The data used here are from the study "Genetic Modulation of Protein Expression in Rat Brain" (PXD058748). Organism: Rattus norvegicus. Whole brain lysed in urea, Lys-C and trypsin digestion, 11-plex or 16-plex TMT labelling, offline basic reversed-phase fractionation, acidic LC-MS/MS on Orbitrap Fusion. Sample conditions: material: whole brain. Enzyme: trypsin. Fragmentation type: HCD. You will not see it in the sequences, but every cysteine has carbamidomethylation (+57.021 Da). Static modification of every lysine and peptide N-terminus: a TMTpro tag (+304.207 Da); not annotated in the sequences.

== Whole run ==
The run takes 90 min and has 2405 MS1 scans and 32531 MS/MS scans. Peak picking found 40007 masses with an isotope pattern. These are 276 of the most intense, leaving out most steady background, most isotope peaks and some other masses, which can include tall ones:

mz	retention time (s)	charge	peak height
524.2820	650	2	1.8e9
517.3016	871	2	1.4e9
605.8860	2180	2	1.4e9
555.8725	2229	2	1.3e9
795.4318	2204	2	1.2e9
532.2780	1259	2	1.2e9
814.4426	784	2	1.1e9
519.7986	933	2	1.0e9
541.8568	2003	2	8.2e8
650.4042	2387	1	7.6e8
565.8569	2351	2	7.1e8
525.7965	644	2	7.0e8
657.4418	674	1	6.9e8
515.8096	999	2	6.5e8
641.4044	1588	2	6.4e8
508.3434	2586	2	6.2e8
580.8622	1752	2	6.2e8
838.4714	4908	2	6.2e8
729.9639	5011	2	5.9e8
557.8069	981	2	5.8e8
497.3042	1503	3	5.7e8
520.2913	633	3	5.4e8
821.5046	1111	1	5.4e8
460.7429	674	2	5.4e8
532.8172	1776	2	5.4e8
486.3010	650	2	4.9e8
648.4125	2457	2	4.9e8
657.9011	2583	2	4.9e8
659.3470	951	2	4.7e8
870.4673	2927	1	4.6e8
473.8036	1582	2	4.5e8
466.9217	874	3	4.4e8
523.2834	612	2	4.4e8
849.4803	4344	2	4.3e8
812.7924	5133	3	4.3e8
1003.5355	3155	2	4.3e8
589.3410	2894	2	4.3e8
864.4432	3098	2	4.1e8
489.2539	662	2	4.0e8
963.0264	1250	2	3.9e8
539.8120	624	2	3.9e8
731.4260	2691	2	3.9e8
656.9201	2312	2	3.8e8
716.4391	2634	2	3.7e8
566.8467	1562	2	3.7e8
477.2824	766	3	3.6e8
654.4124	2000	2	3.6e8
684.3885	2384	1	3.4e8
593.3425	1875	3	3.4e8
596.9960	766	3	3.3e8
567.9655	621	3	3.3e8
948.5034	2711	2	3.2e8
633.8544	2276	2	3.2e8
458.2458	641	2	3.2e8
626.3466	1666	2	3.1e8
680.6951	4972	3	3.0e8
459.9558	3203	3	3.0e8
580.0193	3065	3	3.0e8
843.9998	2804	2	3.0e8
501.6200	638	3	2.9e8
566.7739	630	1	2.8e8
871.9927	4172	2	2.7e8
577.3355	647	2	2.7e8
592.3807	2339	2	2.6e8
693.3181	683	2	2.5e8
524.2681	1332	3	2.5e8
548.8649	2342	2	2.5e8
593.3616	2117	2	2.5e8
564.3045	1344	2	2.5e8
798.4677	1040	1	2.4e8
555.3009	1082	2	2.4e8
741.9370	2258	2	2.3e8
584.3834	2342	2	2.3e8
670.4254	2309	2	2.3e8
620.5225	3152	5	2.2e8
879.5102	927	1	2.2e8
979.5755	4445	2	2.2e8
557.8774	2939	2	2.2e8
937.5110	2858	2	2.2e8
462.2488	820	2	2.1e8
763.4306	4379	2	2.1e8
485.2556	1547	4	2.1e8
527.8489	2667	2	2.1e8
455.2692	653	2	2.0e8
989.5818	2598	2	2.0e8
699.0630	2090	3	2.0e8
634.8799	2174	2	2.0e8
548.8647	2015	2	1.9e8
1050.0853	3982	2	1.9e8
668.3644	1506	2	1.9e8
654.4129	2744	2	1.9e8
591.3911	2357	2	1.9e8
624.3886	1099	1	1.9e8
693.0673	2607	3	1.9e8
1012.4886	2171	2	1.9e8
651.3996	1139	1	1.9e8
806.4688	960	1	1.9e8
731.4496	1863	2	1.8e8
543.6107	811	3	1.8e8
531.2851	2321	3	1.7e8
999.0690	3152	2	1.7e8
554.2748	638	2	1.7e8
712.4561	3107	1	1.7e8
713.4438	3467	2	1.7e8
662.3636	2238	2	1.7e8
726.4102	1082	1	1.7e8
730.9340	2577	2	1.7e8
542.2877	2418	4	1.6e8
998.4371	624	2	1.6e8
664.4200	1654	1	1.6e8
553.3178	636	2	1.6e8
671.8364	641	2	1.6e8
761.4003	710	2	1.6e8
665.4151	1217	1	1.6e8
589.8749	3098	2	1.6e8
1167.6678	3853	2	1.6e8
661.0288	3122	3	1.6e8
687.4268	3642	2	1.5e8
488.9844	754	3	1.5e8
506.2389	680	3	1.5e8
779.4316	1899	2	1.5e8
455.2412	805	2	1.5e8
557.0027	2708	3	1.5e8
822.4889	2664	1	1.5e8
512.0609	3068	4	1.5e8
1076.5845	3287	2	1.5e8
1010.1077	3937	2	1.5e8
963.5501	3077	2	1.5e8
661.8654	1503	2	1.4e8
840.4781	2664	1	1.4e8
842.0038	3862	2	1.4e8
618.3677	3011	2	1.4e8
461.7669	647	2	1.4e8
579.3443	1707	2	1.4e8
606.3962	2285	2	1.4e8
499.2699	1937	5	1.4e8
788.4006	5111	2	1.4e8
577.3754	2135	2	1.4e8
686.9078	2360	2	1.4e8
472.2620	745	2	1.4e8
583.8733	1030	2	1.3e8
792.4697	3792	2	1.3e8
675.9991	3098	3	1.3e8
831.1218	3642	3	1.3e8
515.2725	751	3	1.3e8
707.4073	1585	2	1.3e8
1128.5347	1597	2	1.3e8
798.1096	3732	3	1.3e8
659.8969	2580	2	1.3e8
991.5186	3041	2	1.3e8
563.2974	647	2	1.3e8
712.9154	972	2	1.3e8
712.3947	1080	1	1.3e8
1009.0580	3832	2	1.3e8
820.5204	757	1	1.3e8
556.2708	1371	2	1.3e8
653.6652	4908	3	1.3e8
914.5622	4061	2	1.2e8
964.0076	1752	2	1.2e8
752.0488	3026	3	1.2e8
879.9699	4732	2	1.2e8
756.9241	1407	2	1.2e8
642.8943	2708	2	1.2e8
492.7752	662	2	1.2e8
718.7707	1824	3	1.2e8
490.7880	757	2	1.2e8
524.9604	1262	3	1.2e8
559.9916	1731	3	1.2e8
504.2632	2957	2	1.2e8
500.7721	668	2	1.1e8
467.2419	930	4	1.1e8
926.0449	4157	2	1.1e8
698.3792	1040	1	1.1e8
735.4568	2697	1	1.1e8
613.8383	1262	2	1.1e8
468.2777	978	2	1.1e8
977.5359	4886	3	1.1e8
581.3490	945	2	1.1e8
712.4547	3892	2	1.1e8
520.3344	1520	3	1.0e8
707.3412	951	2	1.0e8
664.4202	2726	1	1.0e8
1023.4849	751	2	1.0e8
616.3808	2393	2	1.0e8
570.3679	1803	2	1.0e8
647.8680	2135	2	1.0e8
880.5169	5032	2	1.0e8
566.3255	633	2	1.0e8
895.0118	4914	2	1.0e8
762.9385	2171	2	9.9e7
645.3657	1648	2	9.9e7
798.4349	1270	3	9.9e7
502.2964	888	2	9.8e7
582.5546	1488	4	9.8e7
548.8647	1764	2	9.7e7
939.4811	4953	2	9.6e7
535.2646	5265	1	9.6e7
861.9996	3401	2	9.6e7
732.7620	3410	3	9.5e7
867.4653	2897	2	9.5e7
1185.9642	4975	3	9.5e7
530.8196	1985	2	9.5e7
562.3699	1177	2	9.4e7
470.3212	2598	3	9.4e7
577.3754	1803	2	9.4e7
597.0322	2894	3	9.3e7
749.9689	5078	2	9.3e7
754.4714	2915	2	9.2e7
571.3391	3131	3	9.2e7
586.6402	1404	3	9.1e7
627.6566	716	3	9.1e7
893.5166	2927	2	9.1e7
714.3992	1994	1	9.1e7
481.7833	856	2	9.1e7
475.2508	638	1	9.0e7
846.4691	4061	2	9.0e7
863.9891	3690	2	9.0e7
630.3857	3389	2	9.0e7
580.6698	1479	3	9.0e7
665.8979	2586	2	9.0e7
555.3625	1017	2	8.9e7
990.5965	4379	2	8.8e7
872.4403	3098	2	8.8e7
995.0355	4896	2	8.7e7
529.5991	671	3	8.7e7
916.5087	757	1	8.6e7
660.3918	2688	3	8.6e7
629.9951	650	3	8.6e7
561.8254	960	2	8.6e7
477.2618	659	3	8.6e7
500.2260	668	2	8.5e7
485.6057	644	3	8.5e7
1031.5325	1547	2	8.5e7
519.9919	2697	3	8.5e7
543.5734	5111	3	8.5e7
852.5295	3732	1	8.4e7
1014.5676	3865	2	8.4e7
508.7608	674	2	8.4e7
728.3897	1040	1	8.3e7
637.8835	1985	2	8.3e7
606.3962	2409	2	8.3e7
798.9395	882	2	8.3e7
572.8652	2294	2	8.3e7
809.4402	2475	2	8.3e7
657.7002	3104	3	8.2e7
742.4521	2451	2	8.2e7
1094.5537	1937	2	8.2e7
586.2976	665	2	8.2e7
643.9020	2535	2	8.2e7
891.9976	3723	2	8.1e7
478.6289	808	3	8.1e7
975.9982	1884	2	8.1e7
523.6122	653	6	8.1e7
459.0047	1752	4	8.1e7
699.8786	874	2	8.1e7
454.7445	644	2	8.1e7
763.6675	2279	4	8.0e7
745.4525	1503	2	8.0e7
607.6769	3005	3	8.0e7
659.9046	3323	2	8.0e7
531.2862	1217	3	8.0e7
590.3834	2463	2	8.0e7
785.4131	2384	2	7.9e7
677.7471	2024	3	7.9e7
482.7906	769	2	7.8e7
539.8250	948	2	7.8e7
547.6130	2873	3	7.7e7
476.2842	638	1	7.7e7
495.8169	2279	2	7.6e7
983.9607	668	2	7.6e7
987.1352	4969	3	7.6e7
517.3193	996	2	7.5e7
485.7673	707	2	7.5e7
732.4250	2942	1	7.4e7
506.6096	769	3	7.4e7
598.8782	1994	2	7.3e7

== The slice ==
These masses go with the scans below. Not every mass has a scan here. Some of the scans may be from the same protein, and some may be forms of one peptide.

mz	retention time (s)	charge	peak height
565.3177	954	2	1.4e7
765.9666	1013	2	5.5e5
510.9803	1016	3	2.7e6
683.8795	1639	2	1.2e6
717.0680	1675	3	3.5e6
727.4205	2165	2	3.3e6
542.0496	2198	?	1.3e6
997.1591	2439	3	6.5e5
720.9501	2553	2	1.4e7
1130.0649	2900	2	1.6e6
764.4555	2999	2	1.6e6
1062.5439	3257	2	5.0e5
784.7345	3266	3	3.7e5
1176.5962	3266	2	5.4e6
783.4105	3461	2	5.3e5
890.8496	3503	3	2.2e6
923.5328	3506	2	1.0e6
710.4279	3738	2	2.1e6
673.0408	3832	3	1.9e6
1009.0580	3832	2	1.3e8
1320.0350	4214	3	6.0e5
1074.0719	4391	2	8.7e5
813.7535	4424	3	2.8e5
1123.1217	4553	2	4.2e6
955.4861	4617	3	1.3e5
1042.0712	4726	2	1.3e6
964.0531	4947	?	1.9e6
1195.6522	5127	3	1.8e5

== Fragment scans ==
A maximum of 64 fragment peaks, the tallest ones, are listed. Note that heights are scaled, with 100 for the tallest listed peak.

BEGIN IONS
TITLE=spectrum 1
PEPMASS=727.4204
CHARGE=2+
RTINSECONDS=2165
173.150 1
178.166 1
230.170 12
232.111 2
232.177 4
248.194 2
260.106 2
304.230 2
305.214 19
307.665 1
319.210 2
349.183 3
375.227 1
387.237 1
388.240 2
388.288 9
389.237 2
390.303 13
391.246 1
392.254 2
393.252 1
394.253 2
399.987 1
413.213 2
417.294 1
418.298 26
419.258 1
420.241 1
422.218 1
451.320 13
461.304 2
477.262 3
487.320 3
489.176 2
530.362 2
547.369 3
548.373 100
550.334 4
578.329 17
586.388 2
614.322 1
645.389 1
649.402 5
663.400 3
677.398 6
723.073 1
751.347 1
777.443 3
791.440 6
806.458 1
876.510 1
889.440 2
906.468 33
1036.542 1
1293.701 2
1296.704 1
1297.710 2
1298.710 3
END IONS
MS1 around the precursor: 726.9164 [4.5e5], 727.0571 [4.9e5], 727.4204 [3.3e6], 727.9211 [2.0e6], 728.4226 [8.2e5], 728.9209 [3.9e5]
First choice: LCVNDPK (99%)
Annotated peaks:
- CV-CO internal, 232.111
- CV internal, 260.106
- tag ion, 305.214
- a1, 390.303
- b1, 418.298
- y1, 451.320
- CVND internal, 489.176
- y2-H2O, 530.362
- y2, 548.373
- a2, 550.334
- b2, 578.329
- y3-H2O, 645.389
- a3, 649.402
- y3, 663.400
- b3, 677.398
- y4, 777.443
- b4, 791.440
- y5, 876.510
- b5-NH3, 889.440
- b5, 906.468
- y6, 1036.542

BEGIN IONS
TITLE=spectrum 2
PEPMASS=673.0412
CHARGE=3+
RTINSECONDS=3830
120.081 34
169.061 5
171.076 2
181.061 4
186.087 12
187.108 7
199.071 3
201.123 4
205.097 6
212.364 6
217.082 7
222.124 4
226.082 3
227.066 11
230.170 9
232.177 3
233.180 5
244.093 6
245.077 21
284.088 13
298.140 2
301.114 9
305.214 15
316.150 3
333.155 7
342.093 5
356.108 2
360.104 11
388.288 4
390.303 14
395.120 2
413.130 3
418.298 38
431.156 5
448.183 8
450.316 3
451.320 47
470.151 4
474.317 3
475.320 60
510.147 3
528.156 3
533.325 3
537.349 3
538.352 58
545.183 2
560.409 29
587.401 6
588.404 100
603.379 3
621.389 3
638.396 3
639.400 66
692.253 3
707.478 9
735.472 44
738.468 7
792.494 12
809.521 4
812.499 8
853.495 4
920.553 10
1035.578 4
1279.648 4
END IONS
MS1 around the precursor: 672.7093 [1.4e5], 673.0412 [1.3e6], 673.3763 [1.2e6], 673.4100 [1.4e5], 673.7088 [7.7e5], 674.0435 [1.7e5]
First choice: IGIFGQDEDVTSK (99%)
Annotated peaks:
- imm(F), 120.081
- GQ internal, 186.087
- VT internal, 201.123
- FG internal, 205.097
- DE-CO internal, 217.082
- DE-H2O internal, 227.066
- QD internal, 244.093
- DE internal, 245.077
- DVT-H2O internal, 298.140
- GQD internal, 301.114
- tag ion, 305.214
- DVT internal, 316.150
- FGQ internal, 333.155
- DED-H2O internal, 342.093
- DED internal, 360.104
- a1, 390.303
- b1, 418.298
- FGQD internal, 448.183
- y1, 451.320
- b2, 475.320
- y2, 538.352
- a3, 560.409
- b3, 588.404
- y3-H2O, 621.389
- y3, 639.400
- a4, 707.478
- b4, 735.472
- y4, 738.468
- b5, 792.494
- y5, 853.495
- b6, 920.553
- b7, 1035.578
- b9, 1279.648

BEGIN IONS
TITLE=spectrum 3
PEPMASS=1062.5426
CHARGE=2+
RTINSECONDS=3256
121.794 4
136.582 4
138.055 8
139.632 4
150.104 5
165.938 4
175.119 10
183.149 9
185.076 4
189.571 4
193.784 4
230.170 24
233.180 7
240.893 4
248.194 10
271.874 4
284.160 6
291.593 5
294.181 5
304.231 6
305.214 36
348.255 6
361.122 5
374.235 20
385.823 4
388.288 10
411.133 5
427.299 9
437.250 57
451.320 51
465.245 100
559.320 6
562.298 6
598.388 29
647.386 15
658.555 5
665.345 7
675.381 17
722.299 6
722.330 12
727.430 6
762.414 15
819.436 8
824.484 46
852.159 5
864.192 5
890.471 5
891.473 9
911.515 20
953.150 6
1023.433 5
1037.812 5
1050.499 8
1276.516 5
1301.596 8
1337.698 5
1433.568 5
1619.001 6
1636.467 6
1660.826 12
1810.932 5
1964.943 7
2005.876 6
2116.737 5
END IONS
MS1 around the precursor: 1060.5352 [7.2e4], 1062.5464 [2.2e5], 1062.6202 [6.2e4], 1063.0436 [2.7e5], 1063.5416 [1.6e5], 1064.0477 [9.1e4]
First choice: CPLSGACYSPEFK (99%)
Annotated peaks:
- tag ion, 305.214
- CYS internal, 411.133
- a1, 437.250
- y1, 451.320
- b1, 465.245
- b2, 562.298
- y2, 598.388
- a3, 647.386
- b3, 675.381
- y3, 727.430
- b4, 762.414
- b5, 819.436
- y4, 824.484
- b6, 890.471
- y5, 911.515
- b7, 1050.499

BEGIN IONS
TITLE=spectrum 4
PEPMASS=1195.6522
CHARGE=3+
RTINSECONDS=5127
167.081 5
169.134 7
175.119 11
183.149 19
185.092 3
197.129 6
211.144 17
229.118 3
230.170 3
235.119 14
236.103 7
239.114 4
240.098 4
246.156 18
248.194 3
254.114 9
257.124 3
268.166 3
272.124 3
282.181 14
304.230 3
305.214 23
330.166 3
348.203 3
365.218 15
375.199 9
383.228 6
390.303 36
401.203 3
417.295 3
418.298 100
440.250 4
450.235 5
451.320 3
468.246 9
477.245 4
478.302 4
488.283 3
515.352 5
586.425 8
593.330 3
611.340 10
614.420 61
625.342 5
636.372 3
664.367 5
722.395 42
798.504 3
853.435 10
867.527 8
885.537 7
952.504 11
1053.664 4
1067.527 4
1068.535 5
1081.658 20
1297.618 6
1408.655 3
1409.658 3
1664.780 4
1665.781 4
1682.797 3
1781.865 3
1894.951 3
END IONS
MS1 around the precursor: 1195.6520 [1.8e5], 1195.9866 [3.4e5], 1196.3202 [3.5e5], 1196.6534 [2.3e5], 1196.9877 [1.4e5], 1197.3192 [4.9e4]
First choice: IPVPSSPVPIATIDLVQQQTEDVMPHIEAR (99%)
Annotated peaks:
- PS-H2O internal, 167.081
- PV-CO internal, 169.134
- y1, 175.119
- PI-CO internal, 183.149
- PS internal, 185.092
- PV internal, 197.129
- PI internal, 211.144
- ID internal, 229.118
- PH internal, 235.119
- y2, 246.156
- PSS-H2O internal, 254.114
- QQ internal, 257.124
- PSS internal, 272.124
- PIA internal, 282.181
- tag ion, 305.214
- TID internal, 330.166
- PHI internal, 348.203
- y3, 375.199
- PIAT internal, 383.228
- a1, 390.303
- ATID internal, 401.203
- b1, 418.298
- y8-NH3++, 468.246
- PHIE internal, 477.245
- PVPIA internal, 478.302
- y4, 488.283
- b2, 515.352
- a3, 586.425
- PIATID internal, 611.340
- b3, 614.420
- y5, 625.342
- y6, 722.395
- b5, 798.504
- y7, 853.435
- b6-H2O, 867.527
- b6, 885.537
- y8, 952.504
- a8, 1053.664
- y9, 1067.527
- y9 M+1, 1068.535
- b8, 1081.658
- y11, 1297.618
- y12-NH3, 1408.655
- y12-NH3 M+1, 1409.658
- y14-NH3, 1664.780
- y14-NH3 M+1, 1665.781

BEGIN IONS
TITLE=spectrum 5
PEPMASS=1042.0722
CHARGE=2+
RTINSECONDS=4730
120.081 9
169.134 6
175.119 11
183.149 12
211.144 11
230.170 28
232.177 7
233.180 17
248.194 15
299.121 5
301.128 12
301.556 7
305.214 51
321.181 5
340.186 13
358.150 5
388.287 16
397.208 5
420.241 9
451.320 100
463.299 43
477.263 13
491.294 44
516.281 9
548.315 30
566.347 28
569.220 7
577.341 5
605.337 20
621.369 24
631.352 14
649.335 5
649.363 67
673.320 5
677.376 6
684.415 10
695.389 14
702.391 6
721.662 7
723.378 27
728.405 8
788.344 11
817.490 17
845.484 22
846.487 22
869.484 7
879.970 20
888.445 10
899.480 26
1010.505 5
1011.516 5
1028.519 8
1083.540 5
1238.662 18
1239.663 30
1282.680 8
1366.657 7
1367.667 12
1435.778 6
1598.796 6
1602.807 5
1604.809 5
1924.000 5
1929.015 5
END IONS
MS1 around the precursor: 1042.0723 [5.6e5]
First choice: WGTPVPLEGFEDK (99%)
Annotated peaks:
- imm(F), 120.081
- PL-CO internal, 183.149
- PL internal, 211.144
- tag ion, 305.214
- PLE internal, 340.186
- PLEG internal, 397.208
- y1, 451.320
- a1, 463.299
- b1, 491.294
- b2, 548.315
- y2, 566.347
- a3, 621.369
- b3-H2O, 631.352
- b3, 649.363
- PLEGFE internal, 673.320
- y3-H2O, 677.376
- y3, 695.389
- b4-H2O, 728.405
- a5, 817.490
- b5, 845.484
- b5 M+1, 846.487
- y5, 899.480
- y6-H2O, 1010.505
- y6-H2O M+1, 1011.516
- y6, 1028.519
- y8, 1238.662

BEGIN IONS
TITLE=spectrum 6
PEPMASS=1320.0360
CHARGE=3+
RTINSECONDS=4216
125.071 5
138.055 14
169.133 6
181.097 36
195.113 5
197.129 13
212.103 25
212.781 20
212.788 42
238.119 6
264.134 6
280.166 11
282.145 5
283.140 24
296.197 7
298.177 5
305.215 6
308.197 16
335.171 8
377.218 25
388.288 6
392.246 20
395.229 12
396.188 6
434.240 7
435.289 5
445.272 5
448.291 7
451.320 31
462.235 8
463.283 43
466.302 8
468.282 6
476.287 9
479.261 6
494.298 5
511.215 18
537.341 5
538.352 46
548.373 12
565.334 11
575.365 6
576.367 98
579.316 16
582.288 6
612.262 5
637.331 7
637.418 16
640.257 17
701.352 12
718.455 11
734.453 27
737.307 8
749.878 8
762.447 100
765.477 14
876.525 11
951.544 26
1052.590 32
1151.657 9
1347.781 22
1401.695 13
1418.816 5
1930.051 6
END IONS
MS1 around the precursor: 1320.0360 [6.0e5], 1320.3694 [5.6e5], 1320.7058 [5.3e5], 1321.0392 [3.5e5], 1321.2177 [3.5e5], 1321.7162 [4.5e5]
First choice: SALWPM(+15.99)QSDEPPLSVAPTTPNAPVVTGEQVSK (90%)
Annotated peaks:
- PV-CO internal, 169.133
- PP internal, 195.113
- PV internal, 197.129
- PN internal, 212.103
- PLS-H2O internal, 280.166
- PNA internal, 283.140
- PVV internal, 296.197
- PLS internal, 298.177
- tag ion, 305.215
- PPL internal, 308.197
- b1, 392.246
- PPLS internal, 395.229
- a2, 435.289
- b2-H2O, 445.272
- y1, 451.320
- b2, 463.283
- PLSVA internal, 468.282
- PNAPV internal, 479.261
- PPLSV internal, 494.298
- y2, 538.352
- a3, 548.373
- PPLSVA internal, 565.334
- b3, 576.367
- PTTPNA internal, 582.288
- y3, 637.418
- a4, 734.453
- b4, 762.447
- y4, 765.477
- y6, 951.544
- y7, 1052.590
- y8, 1151.657
- y10, 1347.781
- b10-CH4SO, 1401.695
- y11, 1418.816

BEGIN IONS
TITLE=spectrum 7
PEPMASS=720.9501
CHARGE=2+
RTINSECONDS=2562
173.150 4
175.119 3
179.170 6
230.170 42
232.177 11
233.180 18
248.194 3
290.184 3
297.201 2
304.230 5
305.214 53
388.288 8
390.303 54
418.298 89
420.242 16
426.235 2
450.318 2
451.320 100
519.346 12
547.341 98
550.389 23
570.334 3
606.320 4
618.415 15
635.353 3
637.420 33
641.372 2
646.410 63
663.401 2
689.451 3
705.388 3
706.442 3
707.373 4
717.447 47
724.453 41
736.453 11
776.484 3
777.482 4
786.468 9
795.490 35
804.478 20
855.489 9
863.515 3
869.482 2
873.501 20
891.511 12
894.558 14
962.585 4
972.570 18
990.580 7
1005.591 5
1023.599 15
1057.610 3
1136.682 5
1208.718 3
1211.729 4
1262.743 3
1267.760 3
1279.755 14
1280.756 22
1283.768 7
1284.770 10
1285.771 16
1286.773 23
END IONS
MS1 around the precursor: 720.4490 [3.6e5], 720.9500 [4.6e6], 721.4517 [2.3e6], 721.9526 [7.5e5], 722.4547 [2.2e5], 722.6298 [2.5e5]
First choice: IEVASSVK (99%)
Annotated peaks:
- tag ion, 305.214
- a1, 390.303
- b1, 418.298
- y1, 451.320
- a2, 519.346
- b2, 547.341
- y2, 550.389
- a3, 618.415
- y3, 637.420
- b3, 646.410
- a4, 689.451
- y4-H2O, 706.442
- b4, 717.447
- y4, 724.453
- a5, 776.484
- y5-H2O, 777.482
- b5-H2O, 786.468
- y5, 795.490
- b5, 804.478
- a6, 863.515
- b6-H2O, 873.501
- b6, 891.511
- y6, 894.558
- a7, 962.585
- b7-H2O, 972.570
- b7, 990.580
- y7-H2O, 1005.591
- y7, 1023.599

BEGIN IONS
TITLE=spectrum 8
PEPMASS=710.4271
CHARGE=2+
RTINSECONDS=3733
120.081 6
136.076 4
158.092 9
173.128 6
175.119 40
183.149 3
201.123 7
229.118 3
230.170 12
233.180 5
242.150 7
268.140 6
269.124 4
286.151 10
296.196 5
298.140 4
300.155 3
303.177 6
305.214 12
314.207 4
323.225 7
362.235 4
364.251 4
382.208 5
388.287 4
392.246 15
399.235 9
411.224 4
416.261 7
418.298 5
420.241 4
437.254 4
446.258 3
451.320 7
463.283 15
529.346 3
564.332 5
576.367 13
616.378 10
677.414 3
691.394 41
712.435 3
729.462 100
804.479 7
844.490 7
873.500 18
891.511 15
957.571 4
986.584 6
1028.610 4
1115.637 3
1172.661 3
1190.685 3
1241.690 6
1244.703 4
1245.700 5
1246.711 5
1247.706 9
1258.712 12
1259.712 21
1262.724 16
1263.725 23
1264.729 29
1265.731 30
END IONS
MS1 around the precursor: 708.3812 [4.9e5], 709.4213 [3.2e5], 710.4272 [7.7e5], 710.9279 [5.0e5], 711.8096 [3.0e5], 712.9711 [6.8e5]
First choice: SAIDISILQR (99%)
Annotated peaks:
- y1-NH3, 158.092
- IS-CO internal, 173.128
- y1, 175.119
- IS internal, 201.123
- ID internal, 229.118
- LQ internal, 242.150
- y2-NH3, 286.151
- ISI-H2O internal, 296.196
- AID internal, 300.155
- y2, 303.177
- tag ion, 305.214
- ISI internal, 314.207
- a1, 364.251
- b1, 392.246
- y3-NH3, 399.235
- y3, 416.261
- b2, 463.283
- y4, 529.346
- b3, 576.367
- y5, 616.378
- b4, 691.394
- y6-NH3, 712.435
- y6, 729.462
- b5, 804.479
- y7, 844.490
- b6-H2O, 873.500
- b6, 891.511
- y8, 957.571
- b7-H2O, 986.584
- y9, 1028.610

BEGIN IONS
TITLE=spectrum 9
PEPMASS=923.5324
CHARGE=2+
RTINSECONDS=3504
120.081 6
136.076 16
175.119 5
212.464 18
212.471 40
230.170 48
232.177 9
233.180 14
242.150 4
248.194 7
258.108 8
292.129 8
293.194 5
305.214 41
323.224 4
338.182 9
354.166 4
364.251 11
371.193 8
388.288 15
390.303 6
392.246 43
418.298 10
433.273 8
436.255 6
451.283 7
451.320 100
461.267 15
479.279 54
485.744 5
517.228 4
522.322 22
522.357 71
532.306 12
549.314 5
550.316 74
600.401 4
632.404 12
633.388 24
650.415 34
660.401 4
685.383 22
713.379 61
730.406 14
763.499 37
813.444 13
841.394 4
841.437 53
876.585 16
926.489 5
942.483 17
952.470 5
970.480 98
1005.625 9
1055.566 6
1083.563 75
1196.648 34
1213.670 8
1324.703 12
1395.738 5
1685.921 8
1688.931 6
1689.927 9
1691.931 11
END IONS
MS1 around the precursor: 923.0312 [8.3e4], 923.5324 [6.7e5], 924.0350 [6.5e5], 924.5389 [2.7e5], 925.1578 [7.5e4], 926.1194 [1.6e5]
First choice: SSAYQELLQAK (99%)
Annotated peaks:
- imm(Y), 136.076
- LQ internal, 242.150
- QE internal, 258.108
- YQ internal, 292.129
- tag ion, 305.214
- a1, 364.251
- QEL internal, 371.193
- b1, 392.246
- a2, 451.283
- y1, 451.320
- b2-H2O, 461.267
- b2, 479.279
- a3, 522.322
- y2, 522.357
- b3-H2O, 532.306
- b3, 550.316
- y3-H2O, 632.404
- y3-NH3, 633.388
- y3, 650.415
- a4, 685.383
- b4, 713.379
- y4, 763.499
- a5, 813.444
- b5, 841.437
- y5, 876.585
- a6, 942.483
- b6-H2O, 952.470
- b6, 970.480
- y6, 1005.625
- a7, 1055.566
- b7, 1083.563
- b8, 1196.648
- b9, 1324.703
- b10, 1395.738

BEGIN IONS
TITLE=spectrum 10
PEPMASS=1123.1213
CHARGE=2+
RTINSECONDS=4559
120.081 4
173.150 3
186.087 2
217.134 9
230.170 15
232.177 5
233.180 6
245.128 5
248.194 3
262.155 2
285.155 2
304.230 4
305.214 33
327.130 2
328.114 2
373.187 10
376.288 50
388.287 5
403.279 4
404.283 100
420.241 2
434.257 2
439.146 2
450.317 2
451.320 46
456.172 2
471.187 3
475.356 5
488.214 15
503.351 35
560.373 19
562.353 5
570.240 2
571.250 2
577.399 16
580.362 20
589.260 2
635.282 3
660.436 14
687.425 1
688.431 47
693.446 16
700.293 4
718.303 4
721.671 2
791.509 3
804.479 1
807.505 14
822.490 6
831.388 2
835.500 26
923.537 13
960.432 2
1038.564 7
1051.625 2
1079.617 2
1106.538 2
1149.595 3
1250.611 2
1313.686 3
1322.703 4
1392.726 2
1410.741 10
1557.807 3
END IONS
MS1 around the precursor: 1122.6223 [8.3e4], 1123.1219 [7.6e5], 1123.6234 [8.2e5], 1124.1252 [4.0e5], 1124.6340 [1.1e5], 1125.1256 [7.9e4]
First choice: VVGQFPFQDTELEK (99%)
Annotated peaks:
- imm(F), 120.081
- GQ internal, 186.087
- FP-CO internal, 217.134
- FP internal, 245.128
- VGQ internal, 285.155
- tag ion, 305.214
- QFP internal, 373.187
- a1, 376.288
- b1, 404.283
- y1, 451.320
- a2, 475.356
- PFQD internal, 488.214
- b2, 503.351
- b3, 560.373
- y2-H2O, 562.353
- y2, 580.362
- PFQDT internal, 589.260
- a4, 660.436
- b4, 688.431
- y3, 693.446
- PFQDTE internal, 718.303
- y4-H2O, 804.479
- a5, 807.505
- y4, 822.490
- b5, 835.500
- y5, 923.537
- y6, 1038.564
- a7, 1051.625
- b7, 1079.617
- y7-NH3, 1149.595
- y8, 1313.686
- b9, 1322.703
- y9-H2O, 1392.726
- y9, 1410.741
- y10, 1557.807

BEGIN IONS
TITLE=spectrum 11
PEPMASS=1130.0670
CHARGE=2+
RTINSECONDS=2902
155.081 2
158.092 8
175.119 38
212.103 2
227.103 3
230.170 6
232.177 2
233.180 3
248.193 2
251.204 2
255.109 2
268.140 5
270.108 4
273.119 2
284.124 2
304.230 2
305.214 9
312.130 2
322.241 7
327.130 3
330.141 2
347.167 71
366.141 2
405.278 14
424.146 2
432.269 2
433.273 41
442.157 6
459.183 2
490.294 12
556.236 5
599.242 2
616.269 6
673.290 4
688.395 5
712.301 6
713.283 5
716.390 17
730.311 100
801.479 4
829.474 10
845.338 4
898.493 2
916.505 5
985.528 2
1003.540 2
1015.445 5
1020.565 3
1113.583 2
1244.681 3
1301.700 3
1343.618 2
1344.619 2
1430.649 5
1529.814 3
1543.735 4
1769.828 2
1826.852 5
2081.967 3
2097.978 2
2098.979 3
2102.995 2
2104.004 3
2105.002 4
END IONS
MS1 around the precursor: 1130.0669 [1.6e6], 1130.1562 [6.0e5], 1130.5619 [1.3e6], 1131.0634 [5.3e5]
First choice: QGPELSSQLGLDGGPGDGDR (99%)
Annotated peaks:
- GP internal, 155.081
- y1-NH3, 158.092
- y1, 175.119
- GGP internal, 212.103
- PE internal, 227.103
- PGD internal, 270.108
- y2-NH3, 273.119
- GPE internal, 284.124
- tag ion, 305.214
- DGGP internal, 327.130
- y3-NH3, 330.141
- y3, 347.167
- a1, 405.278
- b1, 433.273
- PGDGD internal, 442.157
- b2, 490.294
- y6-NH3, 599.242
- y6, 616.269
- y7, 673.290
- a4, 688.395
- y8-H2O, 712.301
- y8-NH3, 713.283
- b4, 716.390
- y8, 730.311
- a5, 801.479
- b5, 829.474
- y9, 845.338
- b6-H2O, 898.493
- b6, 916.505
- b7-H2O, 985.528
- b7, 1003.540
- y11, 1015.445
- b8-H2O, 1113.583
- b9, 1244.681
- b10, 1301.700
- y14, 1343.618
- y14 M+1, 1344.619
- y15, 1430.649
- b12, 1529.814
- y16, 1543.735
- y18, 1769.828
- y19, 1826.852

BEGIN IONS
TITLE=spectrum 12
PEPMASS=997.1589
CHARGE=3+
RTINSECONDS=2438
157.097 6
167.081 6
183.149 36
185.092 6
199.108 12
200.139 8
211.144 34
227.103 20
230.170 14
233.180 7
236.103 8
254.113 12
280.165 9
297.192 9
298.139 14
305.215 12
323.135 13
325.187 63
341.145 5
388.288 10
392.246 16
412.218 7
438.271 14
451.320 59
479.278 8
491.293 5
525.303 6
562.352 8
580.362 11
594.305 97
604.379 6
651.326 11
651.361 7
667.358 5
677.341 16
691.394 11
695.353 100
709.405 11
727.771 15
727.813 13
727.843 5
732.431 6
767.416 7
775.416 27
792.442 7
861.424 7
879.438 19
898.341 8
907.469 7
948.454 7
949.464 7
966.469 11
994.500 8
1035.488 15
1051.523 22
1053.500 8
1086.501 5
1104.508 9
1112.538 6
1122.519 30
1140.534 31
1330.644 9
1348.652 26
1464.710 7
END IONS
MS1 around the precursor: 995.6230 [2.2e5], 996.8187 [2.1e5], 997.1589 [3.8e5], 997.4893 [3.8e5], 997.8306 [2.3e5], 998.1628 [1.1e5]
First choice: SSDTPSSSSPLNLPEAGSDM(+15.99)EEK (90%)
Annotated peaks:
- PS-CO internal, 157.097
- PS-H2O internal, 167.081
- PL-CO internal, 183.149
- PS internal, 185.092
- TP internal, 199.108
- PL internal, 211.144
- PE internal, 227.103
- PEA internal, 298.139
- tag ion, 305.215
- PLN internal, 325.187
- b1, 392.246
- SPLN internal, 412.218
- PLNL internal, 438.271
- y1, 451.320
- b2, 479.278
- y2-H2O, 562.352
- y2, 580.362
- b3, 594.305
- a4, 667.358
- b4-H2O, 677.341
- y3-H2O, 691.394
- b4, 695.353
- y3, 709.405
- y4-CH4SO, 792.442
- b6-H2O, 861.424
- b6, 879.438
- y5-CH4SO, 907.469
- b7-H2O, 948.454
- b7-H2O M+1, 949.464
- b7, 966.469
- y6-CH4SO, 994.500
- b8-H2O, 1035.488
- y7-CH4SO, 1051.523
- b8, 1053.500
- a9, 1112.538
- b9-H2O, 1122.519
- b9, 1140.534
- y10-CH4SO, 1348.652
- b12, 1464.710

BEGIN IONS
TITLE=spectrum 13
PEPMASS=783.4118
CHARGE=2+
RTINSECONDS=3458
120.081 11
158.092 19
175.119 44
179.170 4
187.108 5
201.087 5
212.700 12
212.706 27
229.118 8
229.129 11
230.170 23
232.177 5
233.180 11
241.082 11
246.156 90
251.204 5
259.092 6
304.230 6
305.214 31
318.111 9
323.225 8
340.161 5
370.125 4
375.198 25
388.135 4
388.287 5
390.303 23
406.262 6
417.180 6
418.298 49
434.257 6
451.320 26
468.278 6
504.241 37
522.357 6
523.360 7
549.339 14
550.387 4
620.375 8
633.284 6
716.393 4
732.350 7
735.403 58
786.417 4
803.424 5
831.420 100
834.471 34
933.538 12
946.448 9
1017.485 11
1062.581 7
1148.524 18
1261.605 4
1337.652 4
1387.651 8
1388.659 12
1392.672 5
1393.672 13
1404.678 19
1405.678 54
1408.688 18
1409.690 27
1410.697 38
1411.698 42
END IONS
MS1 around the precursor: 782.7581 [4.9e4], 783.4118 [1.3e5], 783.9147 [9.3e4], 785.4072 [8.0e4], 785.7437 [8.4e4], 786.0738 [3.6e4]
First choice: LMADVVEEEAR (99%)
Annotated peaks:
- y1-NH3, 158.092
- y1, 175.119
- EA internal, 201.087
- VE internal, 229.118
- y2-NH3, 229.129
- EE-H2O internal, 241.082
- y2, 246.156
- EE internal, 259.092
- tag ion, 305.214
- MAD internal, 318.111
- EEE-H2O internal, 370.125
- y3, 375.198
- EEE internal, 388.135
- a1, 390.303
- MADV internal, 417.180
- b1, 418.298
- y4, 504.241
- b2, 549.339
- b3, 620.375
- y5, 633.284
- y6, 732.350
- b4, 735.403
- y7, 831.420
- b5, 834.471
- b6, 933.538
- y8, 946.448
- y9, 1017.485
- b7, 1062.581
- y10, 1148.524

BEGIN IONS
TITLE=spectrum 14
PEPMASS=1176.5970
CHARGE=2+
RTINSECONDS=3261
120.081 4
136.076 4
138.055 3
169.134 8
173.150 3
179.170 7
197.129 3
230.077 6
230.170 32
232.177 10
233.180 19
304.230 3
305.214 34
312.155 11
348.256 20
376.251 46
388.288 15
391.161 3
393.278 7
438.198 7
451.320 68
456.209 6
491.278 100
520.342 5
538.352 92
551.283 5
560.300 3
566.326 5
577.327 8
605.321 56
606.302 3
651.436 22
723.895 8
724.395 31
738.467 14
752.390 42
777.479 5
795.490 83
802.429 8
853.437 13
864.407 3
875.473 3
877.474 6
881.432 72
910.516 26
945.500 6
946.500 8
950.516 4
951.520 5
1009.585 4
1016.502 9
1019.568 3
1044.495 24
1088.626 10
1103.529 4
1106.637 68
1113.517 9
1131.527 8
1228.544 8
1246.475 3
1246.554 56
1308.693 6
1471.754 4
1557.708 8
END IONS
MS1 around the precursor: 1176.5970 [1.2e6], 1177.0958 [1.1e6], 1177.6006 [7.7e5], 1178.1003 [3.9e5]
First choice: ADNFEYSDPVDGSISK (99%)
Annotated peaks:
- imm(F), 120.081
- imm(Y), 136.076
- PV-CO internal, 169.134
- PV internal, 197.129
- DN internal, 230.077
- tag ion, 305.214
- DPV internal, 312.155
- a1, 348.256
- b1, 376.251
- NFE internal, 391.161
- y1, 451.320
- PVDGS internal, 456.209
- b2, 491.278
- y2-H2O, 520.342
- y2, 538.352
- a3, 577.327
- b3, 605.321
- y3, 651.436
- a4, 724.395
- y4, 738.467
- b4, 752.390
- y5-H2O, 777.479
- y5, 795.490
- a5, 853.437
- b5-NH3, 864.407
- b5, 881.432
- y6, 910.516
- y7, 1009.585
- a6, 1016.502
- b6, 1044.495
- y8-H2O, 1088.626
- a7, 1103.529
- y8, 1106.637
- b7-H2O, 1113.517
- b7, 1131.527
- b8-H2O, 1228.544
- b8, 1246.554
- y10, 1308.693
- y11, 1471.754
- b11, 1557.708

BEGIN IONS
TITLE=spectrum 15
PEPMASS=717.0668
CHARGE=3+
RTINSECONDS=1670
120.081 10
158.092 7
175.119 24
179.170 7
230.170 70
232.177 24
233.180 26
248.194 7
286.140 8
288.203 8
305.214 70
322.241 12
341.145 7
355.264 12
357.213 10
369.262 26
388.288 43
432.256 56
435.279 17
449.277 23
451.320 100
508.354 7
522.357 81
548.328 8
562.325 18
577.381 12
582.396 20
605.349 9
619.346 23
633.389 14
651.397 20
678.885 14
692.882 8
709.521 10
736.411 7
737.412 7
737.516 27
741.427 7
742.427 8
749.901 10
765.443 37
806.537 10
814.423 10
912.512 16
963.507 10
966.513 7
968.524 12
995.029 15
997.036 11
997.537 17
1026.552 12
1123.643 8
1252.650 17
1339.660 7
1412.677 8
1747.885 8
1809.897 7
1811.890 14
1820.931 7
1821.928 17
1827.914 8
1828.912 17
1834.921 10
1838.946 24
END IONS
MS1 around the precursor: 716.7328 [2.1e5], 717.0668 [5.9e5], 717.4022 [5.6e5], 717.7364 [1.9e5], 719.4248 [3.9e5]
First choice: KCPENFNEAK (99%)
Annotated peaks:
- imm(F), 120.081
- tag ion, 305.214
- PEN internal, 341.145
- b1++, 369.262
- b2++, 449.277
- y1, 451.320
- y2, 522.357
- b4++, 562.325
- b5++, 619.346
- y3-H2O, 633.389
- y3, 651.397
- b6++, 692.882
- a1, 709.521
- b1, 737.516
- b7++, 749.901
- y4, 765.443
- b8++, 814.423
- y5, 912.512
- y6, 1026.552
- b4, 1123.643
- y8, 1252.650
- y9, 1412.677

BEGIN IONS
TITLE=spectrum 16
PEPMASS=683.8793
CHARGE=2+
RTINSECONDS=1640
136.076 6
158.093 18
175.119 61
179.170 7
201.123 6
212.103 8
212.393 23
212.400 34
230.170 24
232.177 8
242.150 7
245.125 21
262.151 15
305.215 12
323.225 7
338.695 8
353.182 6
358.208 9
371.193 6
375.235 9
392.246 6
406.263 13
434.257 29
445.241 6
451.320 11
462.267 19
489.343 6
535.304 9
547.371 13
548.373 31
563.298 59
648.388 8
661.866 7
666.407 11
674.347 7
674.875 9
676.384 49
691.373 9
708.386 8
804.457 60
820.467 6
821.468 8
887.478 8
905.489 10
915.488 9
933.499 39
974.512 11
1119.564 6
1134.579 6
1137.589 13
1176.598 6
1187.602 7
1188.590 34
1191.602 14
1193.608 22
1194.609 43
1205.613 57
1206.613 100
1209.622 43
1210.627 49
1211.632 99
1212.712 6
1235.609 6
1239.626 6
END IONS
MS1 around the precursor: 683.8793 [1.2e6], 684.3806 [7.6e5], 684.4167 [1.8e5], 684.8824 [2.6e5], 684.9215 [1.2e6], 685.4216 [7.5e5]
First choice: EELQTSLSR (99%)
Annotated peaks:
- y1-NH3, 158.093
- y1, 175.119
- y2-NH3, 245.125
- y2, 262.151
- tag ion, 305.215
- ELQ-H2O internal, 353.182
- y3-NH3, 358.208
- ELQ internal, 371.193
- y3, 375.235
- a1, 406.263
- b1, 434.257
- y4-NH3, 445.241
- y4, 462.267
- a2, 535.304
- b2, 563.298
- a3, 648.388
- y6-NH3, 674.347
- precursor-H2O++, 674.875
- b3, 676.384
- y6, 691.373
- b5-H2O, 887.478
- b5, 905.489
- y8-H2O, 915.488
- y8, 933.499
- b6-H2O, 974.512

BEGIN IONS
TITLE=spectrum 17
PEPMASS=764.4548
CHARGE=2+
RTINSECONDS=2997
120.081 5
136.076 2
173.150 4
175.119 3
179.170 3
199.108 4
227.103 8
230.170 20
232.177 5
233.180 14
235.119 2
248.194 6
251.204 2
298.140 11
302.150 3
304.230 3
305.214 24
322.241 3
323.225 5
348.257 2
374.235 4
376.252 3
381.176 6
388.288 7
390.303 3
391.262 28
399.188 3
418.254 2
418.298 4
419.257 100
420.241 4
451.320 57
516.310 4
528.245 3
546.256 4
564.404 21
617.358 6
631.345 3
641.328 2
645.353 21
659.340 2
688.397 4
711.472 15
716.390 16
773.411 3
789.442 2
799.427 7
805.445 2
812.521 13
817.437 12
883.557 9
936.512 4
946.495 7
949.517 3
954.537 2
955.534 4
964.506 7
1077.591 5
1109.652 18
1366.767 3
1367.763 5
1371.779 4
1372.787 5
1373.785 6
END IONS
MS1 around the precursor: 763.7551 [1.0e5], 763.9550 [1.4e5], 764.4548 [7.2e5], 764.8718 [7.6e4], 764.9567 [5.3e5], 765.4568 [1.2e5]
First choice: NPEATFLK (99%)
Annotated peaks:
- imm(F), 120.081
- PE-CO internal, 199.108
- PE internal, 227.103
- PEA internal, 298.140
- tag ion, 305.214
- a1, 391.262
- PEAT internal, 399.188
- b1, 419.257
- y1, 451.320
- b2, 516.310
- PEATF internal, 546.256
- y2, 564.404
- a3, 617.358
- b3, 645.353
- PEATFL internal, 659.340
- a4, 688.397
- y3, 711.472
- b4, 716.390
- a5, 789.442
- b5-H2O, 799.427
- y4, 812.521
- b5, 817.437
- y5, 883.557
- a6, 936.512
- b6-H2O, 946.495
- b6, 964.506
- b7, 1077.591
- y7, 1109.652

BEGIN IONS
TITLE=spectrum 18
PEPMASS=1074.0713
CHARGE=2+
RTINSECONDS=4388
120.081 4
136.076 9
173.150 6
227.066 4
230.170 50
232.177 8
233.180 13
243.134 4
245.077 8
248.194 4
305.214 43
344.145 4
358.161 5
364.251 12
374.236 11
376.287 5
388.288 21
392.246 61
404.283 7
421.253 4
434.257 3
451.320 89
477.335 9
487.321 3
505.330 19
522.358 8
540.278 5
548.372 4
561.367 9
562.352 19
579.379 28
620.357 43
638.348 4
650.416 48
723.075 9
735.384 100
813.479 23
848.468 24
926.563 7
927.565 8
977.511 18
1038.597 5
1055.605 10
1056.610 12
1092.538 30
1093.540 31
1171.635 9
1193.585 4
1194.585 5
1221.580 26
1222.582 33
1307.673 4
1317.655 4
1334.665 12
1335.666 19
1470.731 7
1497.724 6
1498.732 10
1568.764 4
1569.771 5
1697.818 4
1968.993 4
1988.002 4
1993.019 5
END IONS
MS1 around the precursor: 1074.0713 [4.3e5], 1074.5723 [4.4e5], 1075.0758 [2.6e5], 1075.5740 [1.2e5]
First choice: SIDDLEDELYAQK (99%)
Annotated peaks:
- imm(Y), 136.076
- ED-H2O internal, 227.066
- LE internal, 243.134
- ED internal, 245.077
- tag ion, 305.214
- IDD internal, 344.145
- DLE internal, 358.161
- a1, 364.251
- b1, 392.246
- y1, 451.320
- a2, 477.335
- b2-H2O, 487.321
- b2, 505.330
- y2-H2O, 561.367
- y2-NH3, 562.352
- y2, 579.379
- b3, 620.357
- y3, 650.416
- b4, 735.384
- y4, 813.479
- b5, 848.468
- y5, 926.563
- y5 M+1, 927.565
- b6, 977.511
- y6, 1055.605
- y6 M+1, 1056.610
- b7, 1092.538
- b7 M+1, 1093.540
- a8, 1193.585
- a8 M+1, 1194.585
- b8, 1221.580
- b8 M+1, 1222.582
- b9, 1334.665
- b9 M+1, 1335.666
- b10, 1497.724
- b10 M+1, 1498.732
- b11, 1568.764
- b11 M+1, 1569.771

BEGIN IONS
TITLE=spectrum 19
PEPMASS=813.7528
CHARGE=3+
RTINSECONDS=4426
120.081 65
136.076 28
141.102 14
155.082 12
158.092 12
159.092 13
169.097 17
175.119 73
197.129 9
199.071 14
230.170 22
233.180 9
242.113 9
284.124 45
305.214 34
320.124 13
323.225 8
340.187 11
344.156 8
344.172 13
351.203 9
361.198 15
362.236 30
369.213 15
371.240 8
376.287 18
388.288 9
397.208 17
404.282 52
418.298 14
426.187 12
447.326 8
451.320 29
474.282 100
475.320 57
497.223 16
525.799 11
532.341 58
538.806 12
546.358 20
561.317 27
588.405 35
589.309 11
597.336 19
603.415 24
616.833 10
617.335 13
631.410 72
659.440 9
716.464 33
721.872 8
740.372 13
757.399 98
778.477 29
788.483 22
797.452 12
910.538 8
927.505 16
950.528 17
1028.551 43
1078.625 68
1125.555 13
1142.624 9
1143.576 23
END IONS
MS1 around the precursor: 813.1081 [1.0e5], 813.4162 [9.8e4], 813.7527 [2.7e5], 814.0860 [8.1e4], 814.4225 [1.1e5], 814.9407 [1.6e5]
First choice: GIGVFGDM(+15.99)AQDTGIPADIWR (90%)
Annotated peaks:
- imm(F), 120.081
- PA-CO internal, 141.102
- y1-NH3, 158.092
- imm(W), 159.092
- PA internal, 169.097
- y1, 175.119
- PAD internal, 284.124
- tag ion, 305.214
- FGD internal, 320.124
- y2-NH3, 344.172
- y2, 361.198
- b1, 362.236
- TGIP internal, 369.213
- IPAD internal, 397.208
- a2, 447.326
- y3, 474.282
- b2, 475.320
- b3, 532.341
- y4, 589.309
- a4, 603.415
- b4, 631.410
- y6-NH3, 740.372
- y6, 757.399
- b5, 778.477
- y8, 927.505
- b7, 950.528
- y9, 1028.551
- y10, 1143.576

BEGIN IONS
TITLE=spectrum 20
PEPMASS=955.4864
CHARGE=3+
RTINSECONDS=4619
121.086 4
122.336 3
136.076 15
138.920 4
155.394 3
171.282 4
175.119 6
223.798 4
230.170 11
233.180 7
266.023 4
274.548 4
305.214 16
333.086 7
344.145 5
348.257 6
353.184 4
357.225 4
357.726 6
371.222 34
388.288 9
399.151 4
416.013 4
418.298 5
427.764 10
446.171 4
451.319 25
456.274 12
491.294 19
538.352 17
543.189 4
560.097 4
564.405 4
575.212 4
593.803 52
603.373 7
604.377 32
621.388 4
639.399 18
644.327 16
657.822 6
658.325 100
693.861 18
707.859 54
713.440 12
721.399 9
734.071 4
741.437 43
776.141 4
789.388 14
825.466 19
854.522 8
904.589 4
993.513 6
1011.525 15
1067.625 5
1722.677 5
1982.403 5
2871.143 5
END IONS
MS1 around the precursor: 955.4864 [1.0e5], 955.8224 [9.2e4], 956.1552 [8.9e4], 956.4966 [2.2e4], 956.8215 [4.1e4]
First choice: WLHIGCDEVYYLGEGETSK (99%)
Annotated peaks:
- imm(Y), 136.076
- tag ion, 305.214
- GCD internal, 333.086
- DEV internal, 344.145
- b3++, 371.222
- b4++, 427.764
- IGCD internal, 446.171
- y1, 451.319
- b5++, 456.274
- b1, 491.294
- y2, 538.352
- b7++, 593.803
- b2, 604.377
- y3-H2O, 621.388
- y3, 639.399
- b8++, 658.325
- b9++, 707.859
- a3, 713.440
- b3, 741.437
- b10++, 789.388
- y5, 825.466
- b4, 854.522
- y7-H2O, 993.513
- y7, 1011.525

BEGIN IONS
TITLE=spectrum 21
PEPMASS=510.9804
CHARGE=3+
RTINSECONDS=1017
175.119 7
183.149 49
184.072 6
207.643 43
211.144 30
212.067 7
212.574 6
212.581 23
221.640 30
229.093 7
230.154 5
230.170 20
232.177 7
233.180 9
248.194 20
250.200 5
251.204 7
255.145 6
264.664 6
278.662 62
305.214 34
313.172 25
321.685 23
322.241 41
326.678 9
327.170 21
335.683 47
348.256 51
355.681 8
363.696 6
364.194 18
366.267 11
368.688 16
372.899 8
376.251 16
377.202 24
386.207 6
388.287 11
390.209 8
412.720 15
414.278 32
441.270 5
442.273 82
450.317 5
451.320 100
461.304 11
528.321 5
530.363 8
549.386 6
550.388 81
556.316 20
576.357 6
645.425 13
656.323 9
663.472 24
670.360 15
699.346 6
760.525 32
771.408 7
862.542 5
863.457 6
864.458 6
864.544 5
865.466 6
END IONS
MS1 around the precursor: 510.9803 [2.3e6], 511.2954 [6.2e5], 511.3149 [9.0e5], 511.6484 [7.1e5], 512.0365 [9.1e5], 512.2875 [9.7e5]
First choice: HNNTPLVK (99%)
Annotated peaks:
- PL-CO internal, 183.149
- PL internal, 211.144
- b1++, 221.640
- NN internal, 229.093
- b2++, 278.662
- tag ion, 305.214
- b3-H2O++, 326.678
- b3-NH3++, 327.170
- b3++, 335.683
- b4-H2O++, 377.202
- b4++, 386.207
- a1, 414.278
- b1, 442.273
- y1, 451.320
- a2, 528.321
- y2, 550.388
- b2, 556.316
- y3, 663.472
- b3, 670.360
- y4, 760.525
- b4, 771.408

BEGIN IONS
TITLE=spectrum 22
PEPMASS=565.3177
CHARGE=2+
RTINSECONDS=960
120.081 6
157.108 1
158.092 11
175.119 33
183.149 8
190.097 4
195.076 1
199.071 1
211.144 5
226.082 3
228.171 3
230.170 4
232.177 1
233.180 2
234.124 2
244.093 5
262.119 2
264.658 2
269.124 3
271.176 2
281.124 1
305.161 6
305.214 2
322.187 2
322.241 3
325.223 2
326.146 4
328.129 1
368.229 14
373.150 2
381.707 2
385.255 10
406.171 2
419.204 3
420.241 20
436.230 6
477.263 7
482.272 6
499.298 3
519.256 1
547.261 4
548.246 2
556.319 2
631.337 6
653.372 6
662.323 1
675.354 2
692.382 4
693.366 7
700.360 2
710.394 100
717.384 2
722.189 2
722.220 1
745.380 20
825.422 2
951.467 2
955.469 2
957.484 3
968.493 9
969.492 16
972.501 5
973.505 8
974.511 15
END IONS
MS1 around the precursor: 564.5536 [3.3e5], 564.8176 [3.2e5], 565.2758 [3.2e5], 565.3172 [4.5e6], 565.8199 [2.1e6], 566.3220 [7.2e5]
First choice: DGPGNPLR (99%)
Annotated peaks:
- y1-H2O, 157.108
- y1-NH3, 158.092
- y1, 175.119
- PL-CO internal, 183.149
- PL internal, 211.144
- PGN internal, 269.124
- y2-NH3, 271.176
- tag ion, 305.214
- GPGN internal, 326.146
- y3-NH3, 368.229
- y3, 385.255
- b1, 420.241
- b2, 477.263
- y4-NH3, 482.272
- y4, 499.298
- y5, 556.319
- b4, 631.337
- y6, 653.372
- y7-NH3, 693.366
- y7, 710.394
- a5, 717.384
- b5, 745.380

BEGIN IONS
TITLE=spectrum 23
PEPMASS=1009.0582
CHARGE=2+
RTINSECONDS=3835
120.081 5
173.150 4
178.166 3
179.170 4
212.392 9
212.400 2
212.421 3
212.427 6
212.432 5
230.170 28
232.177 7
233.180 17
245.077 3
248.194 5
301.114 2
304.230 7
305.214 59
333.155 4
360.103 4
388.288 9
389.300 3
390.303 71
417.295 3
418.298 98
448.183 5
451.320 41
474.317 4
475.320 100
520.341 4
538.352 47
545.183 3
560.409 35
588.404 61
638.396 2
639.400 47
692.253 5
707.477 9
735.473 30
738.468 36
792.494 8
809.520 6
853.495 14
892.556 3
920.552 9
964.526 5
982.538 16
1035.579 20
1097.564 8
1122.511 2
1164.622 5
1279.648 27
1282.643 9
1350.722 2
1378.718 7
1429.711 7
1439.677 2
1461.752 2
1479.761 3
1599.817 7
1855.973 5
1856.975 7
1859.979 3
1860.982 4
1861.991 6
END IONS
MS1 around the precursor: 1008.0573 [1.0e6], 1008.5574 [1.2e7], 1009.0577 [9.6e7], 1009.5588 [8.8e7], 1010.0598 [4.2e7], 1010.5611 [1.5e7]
Same neutral mass as scan 2, in a different charge state and at about the same time. Shared peaks include scan 2's b6, b7, b9, y1, y2, y3, y4 and y5.
First choice: IGIFGQDEDVTSK (99%)
Annotated peaks:
- imm(F), 120.081
- DE internal, 245.077
- GQD internal, 301.114
- tag ion, 305.214
- FGQ internal, 333.155
- DED internal, 360.103
- a1, 390.303
- b1, 418.298
- FGQD internal, 448.183
- y1, 451.320
- b2, 475.320
- y2-H2O, 520.341
- y2, 538.352
- a3, 560.409
- b3, 588.404
- y3, 639.400
- a4, 707.477
- b4, 735.473
- y4, 738.468
- b5, 792.494
- y5, 853.495
- a6, 892.556
- b6, 920.552
- y6-H2O, 964.526
- y6, 982.538
- b7, 1035.579
- y7, 1097.564
- b8, 1164.622
- b9, 1279.648
- y9, 1282.643
- a10, 1350.722
- b10, 1378.718
- y10, 1429.711
- b11-H2O, 1461.752
- b11, 1479.761
- y12, 1599.817

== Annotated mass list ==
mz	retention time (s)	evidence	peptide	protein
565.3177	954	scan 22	DGPGNPLR	Usp7
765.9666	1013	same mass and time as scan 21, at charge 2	HNNTPLVK	Grm3
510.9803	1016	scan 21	HNNTPLVK	Grm3
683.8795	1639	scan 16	EELQTSLSR	Trip11
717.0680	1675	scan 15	KCPENFNEAK	Grm3 (or a close relative)
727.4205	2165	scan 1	LCVNDPK	Plxna1
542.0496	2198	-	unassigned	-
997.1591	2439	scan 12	SSDTPSSSSPLNLPEAGSDM(+15.99)EEK	Cracd
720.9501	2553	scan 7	IEVASSVK	Atp2a2
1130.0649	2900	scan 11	QGPELSSQLGLDGGPGDGDR	Edc4
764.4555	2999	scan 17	NPEATFLK	Cracd
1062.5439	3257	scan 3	CPLSGACYSPEFK	Copa
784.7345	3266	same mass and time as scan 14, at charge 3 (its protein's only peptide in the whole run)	ADNFEYSDPVDGSISK	Pgm1 (rests on one peptide)
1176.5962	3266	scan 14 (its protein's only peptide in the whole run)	ADNFEYSDPVDGSISK	Pgm1 (rests on one peptide)
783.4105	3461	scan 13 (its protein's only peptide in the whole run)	LMADVVEEEAR	Dcp1a (rests on one peptide)
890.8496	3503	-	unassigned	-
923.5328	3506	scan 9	SSAYQELLQAK	Rgs7
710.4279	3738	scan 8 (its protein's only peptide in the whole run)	SAIDISILQR	Elmo1 (rests on one peptide)
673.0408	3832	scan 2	IGIFGQDEDVTSK	Atp2a2
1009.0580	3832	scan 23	IGIFGQDEDVTSK	Atp2a2
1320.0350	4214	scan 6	SALWPM(+15.99)QSDEPPLSVAPTTPNAPVVTGEQVSK	Ank2
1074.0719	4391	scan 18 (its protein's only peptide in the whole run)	SIDDLEDELYAQK	Tpm1 (rests on one peptide)
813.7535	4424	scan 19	GIGVFGDM(+15.99)AQDTGIPADIWR	Mars1
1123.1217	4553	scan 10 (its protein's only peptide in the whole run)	VVGQFPFQDTELEK	a variant or close relative of Exoc6 (rests on one peptide)
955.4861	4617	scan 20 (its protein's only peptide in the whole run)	WLHIGCDEVYYLGEGETSK	Hexd (rests on one peptide)
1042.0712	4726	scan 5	WGTPVPLEGFEDK	Mars1
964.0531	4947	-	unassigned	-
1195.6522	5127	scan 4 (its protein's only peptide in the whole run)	IPVPSSPVPIATIDLVQQQTEDVMPHIEAR	Mfsd6 (rests on one peptide)

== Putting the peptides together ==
- Scans 2, 7 and 23: 2 peptides of Sarcoplasmic/endoplasmic reticulum calcium ATPase 2 (Atp2a2, P11507). These scans cover residues 604-611 and 638-650 of its 1043 residues.
- Scans 5 and 19: 2 peptides of Methionine--tRNA ligase, cytoplasmic (Mars1, D3Z941). These scans cover residues 503-515 and 601-620 of its 979 residues.
- Scans 12 and 17: 2 peptides of Capping protein inhibiting regulator of actin dynamics (Cracd, A0ABK0LCY4). These scans cover residues 102-124 and 995-1002 of its 1336 residues.
- Scans 15 and 21: 2 peptides of Metabotropic glutamate receptor 3 (Grm3, P31422). These scans cover residues 601-608 and 760-769 of its 879 residues. 1 of the peptides could also come from a close relative.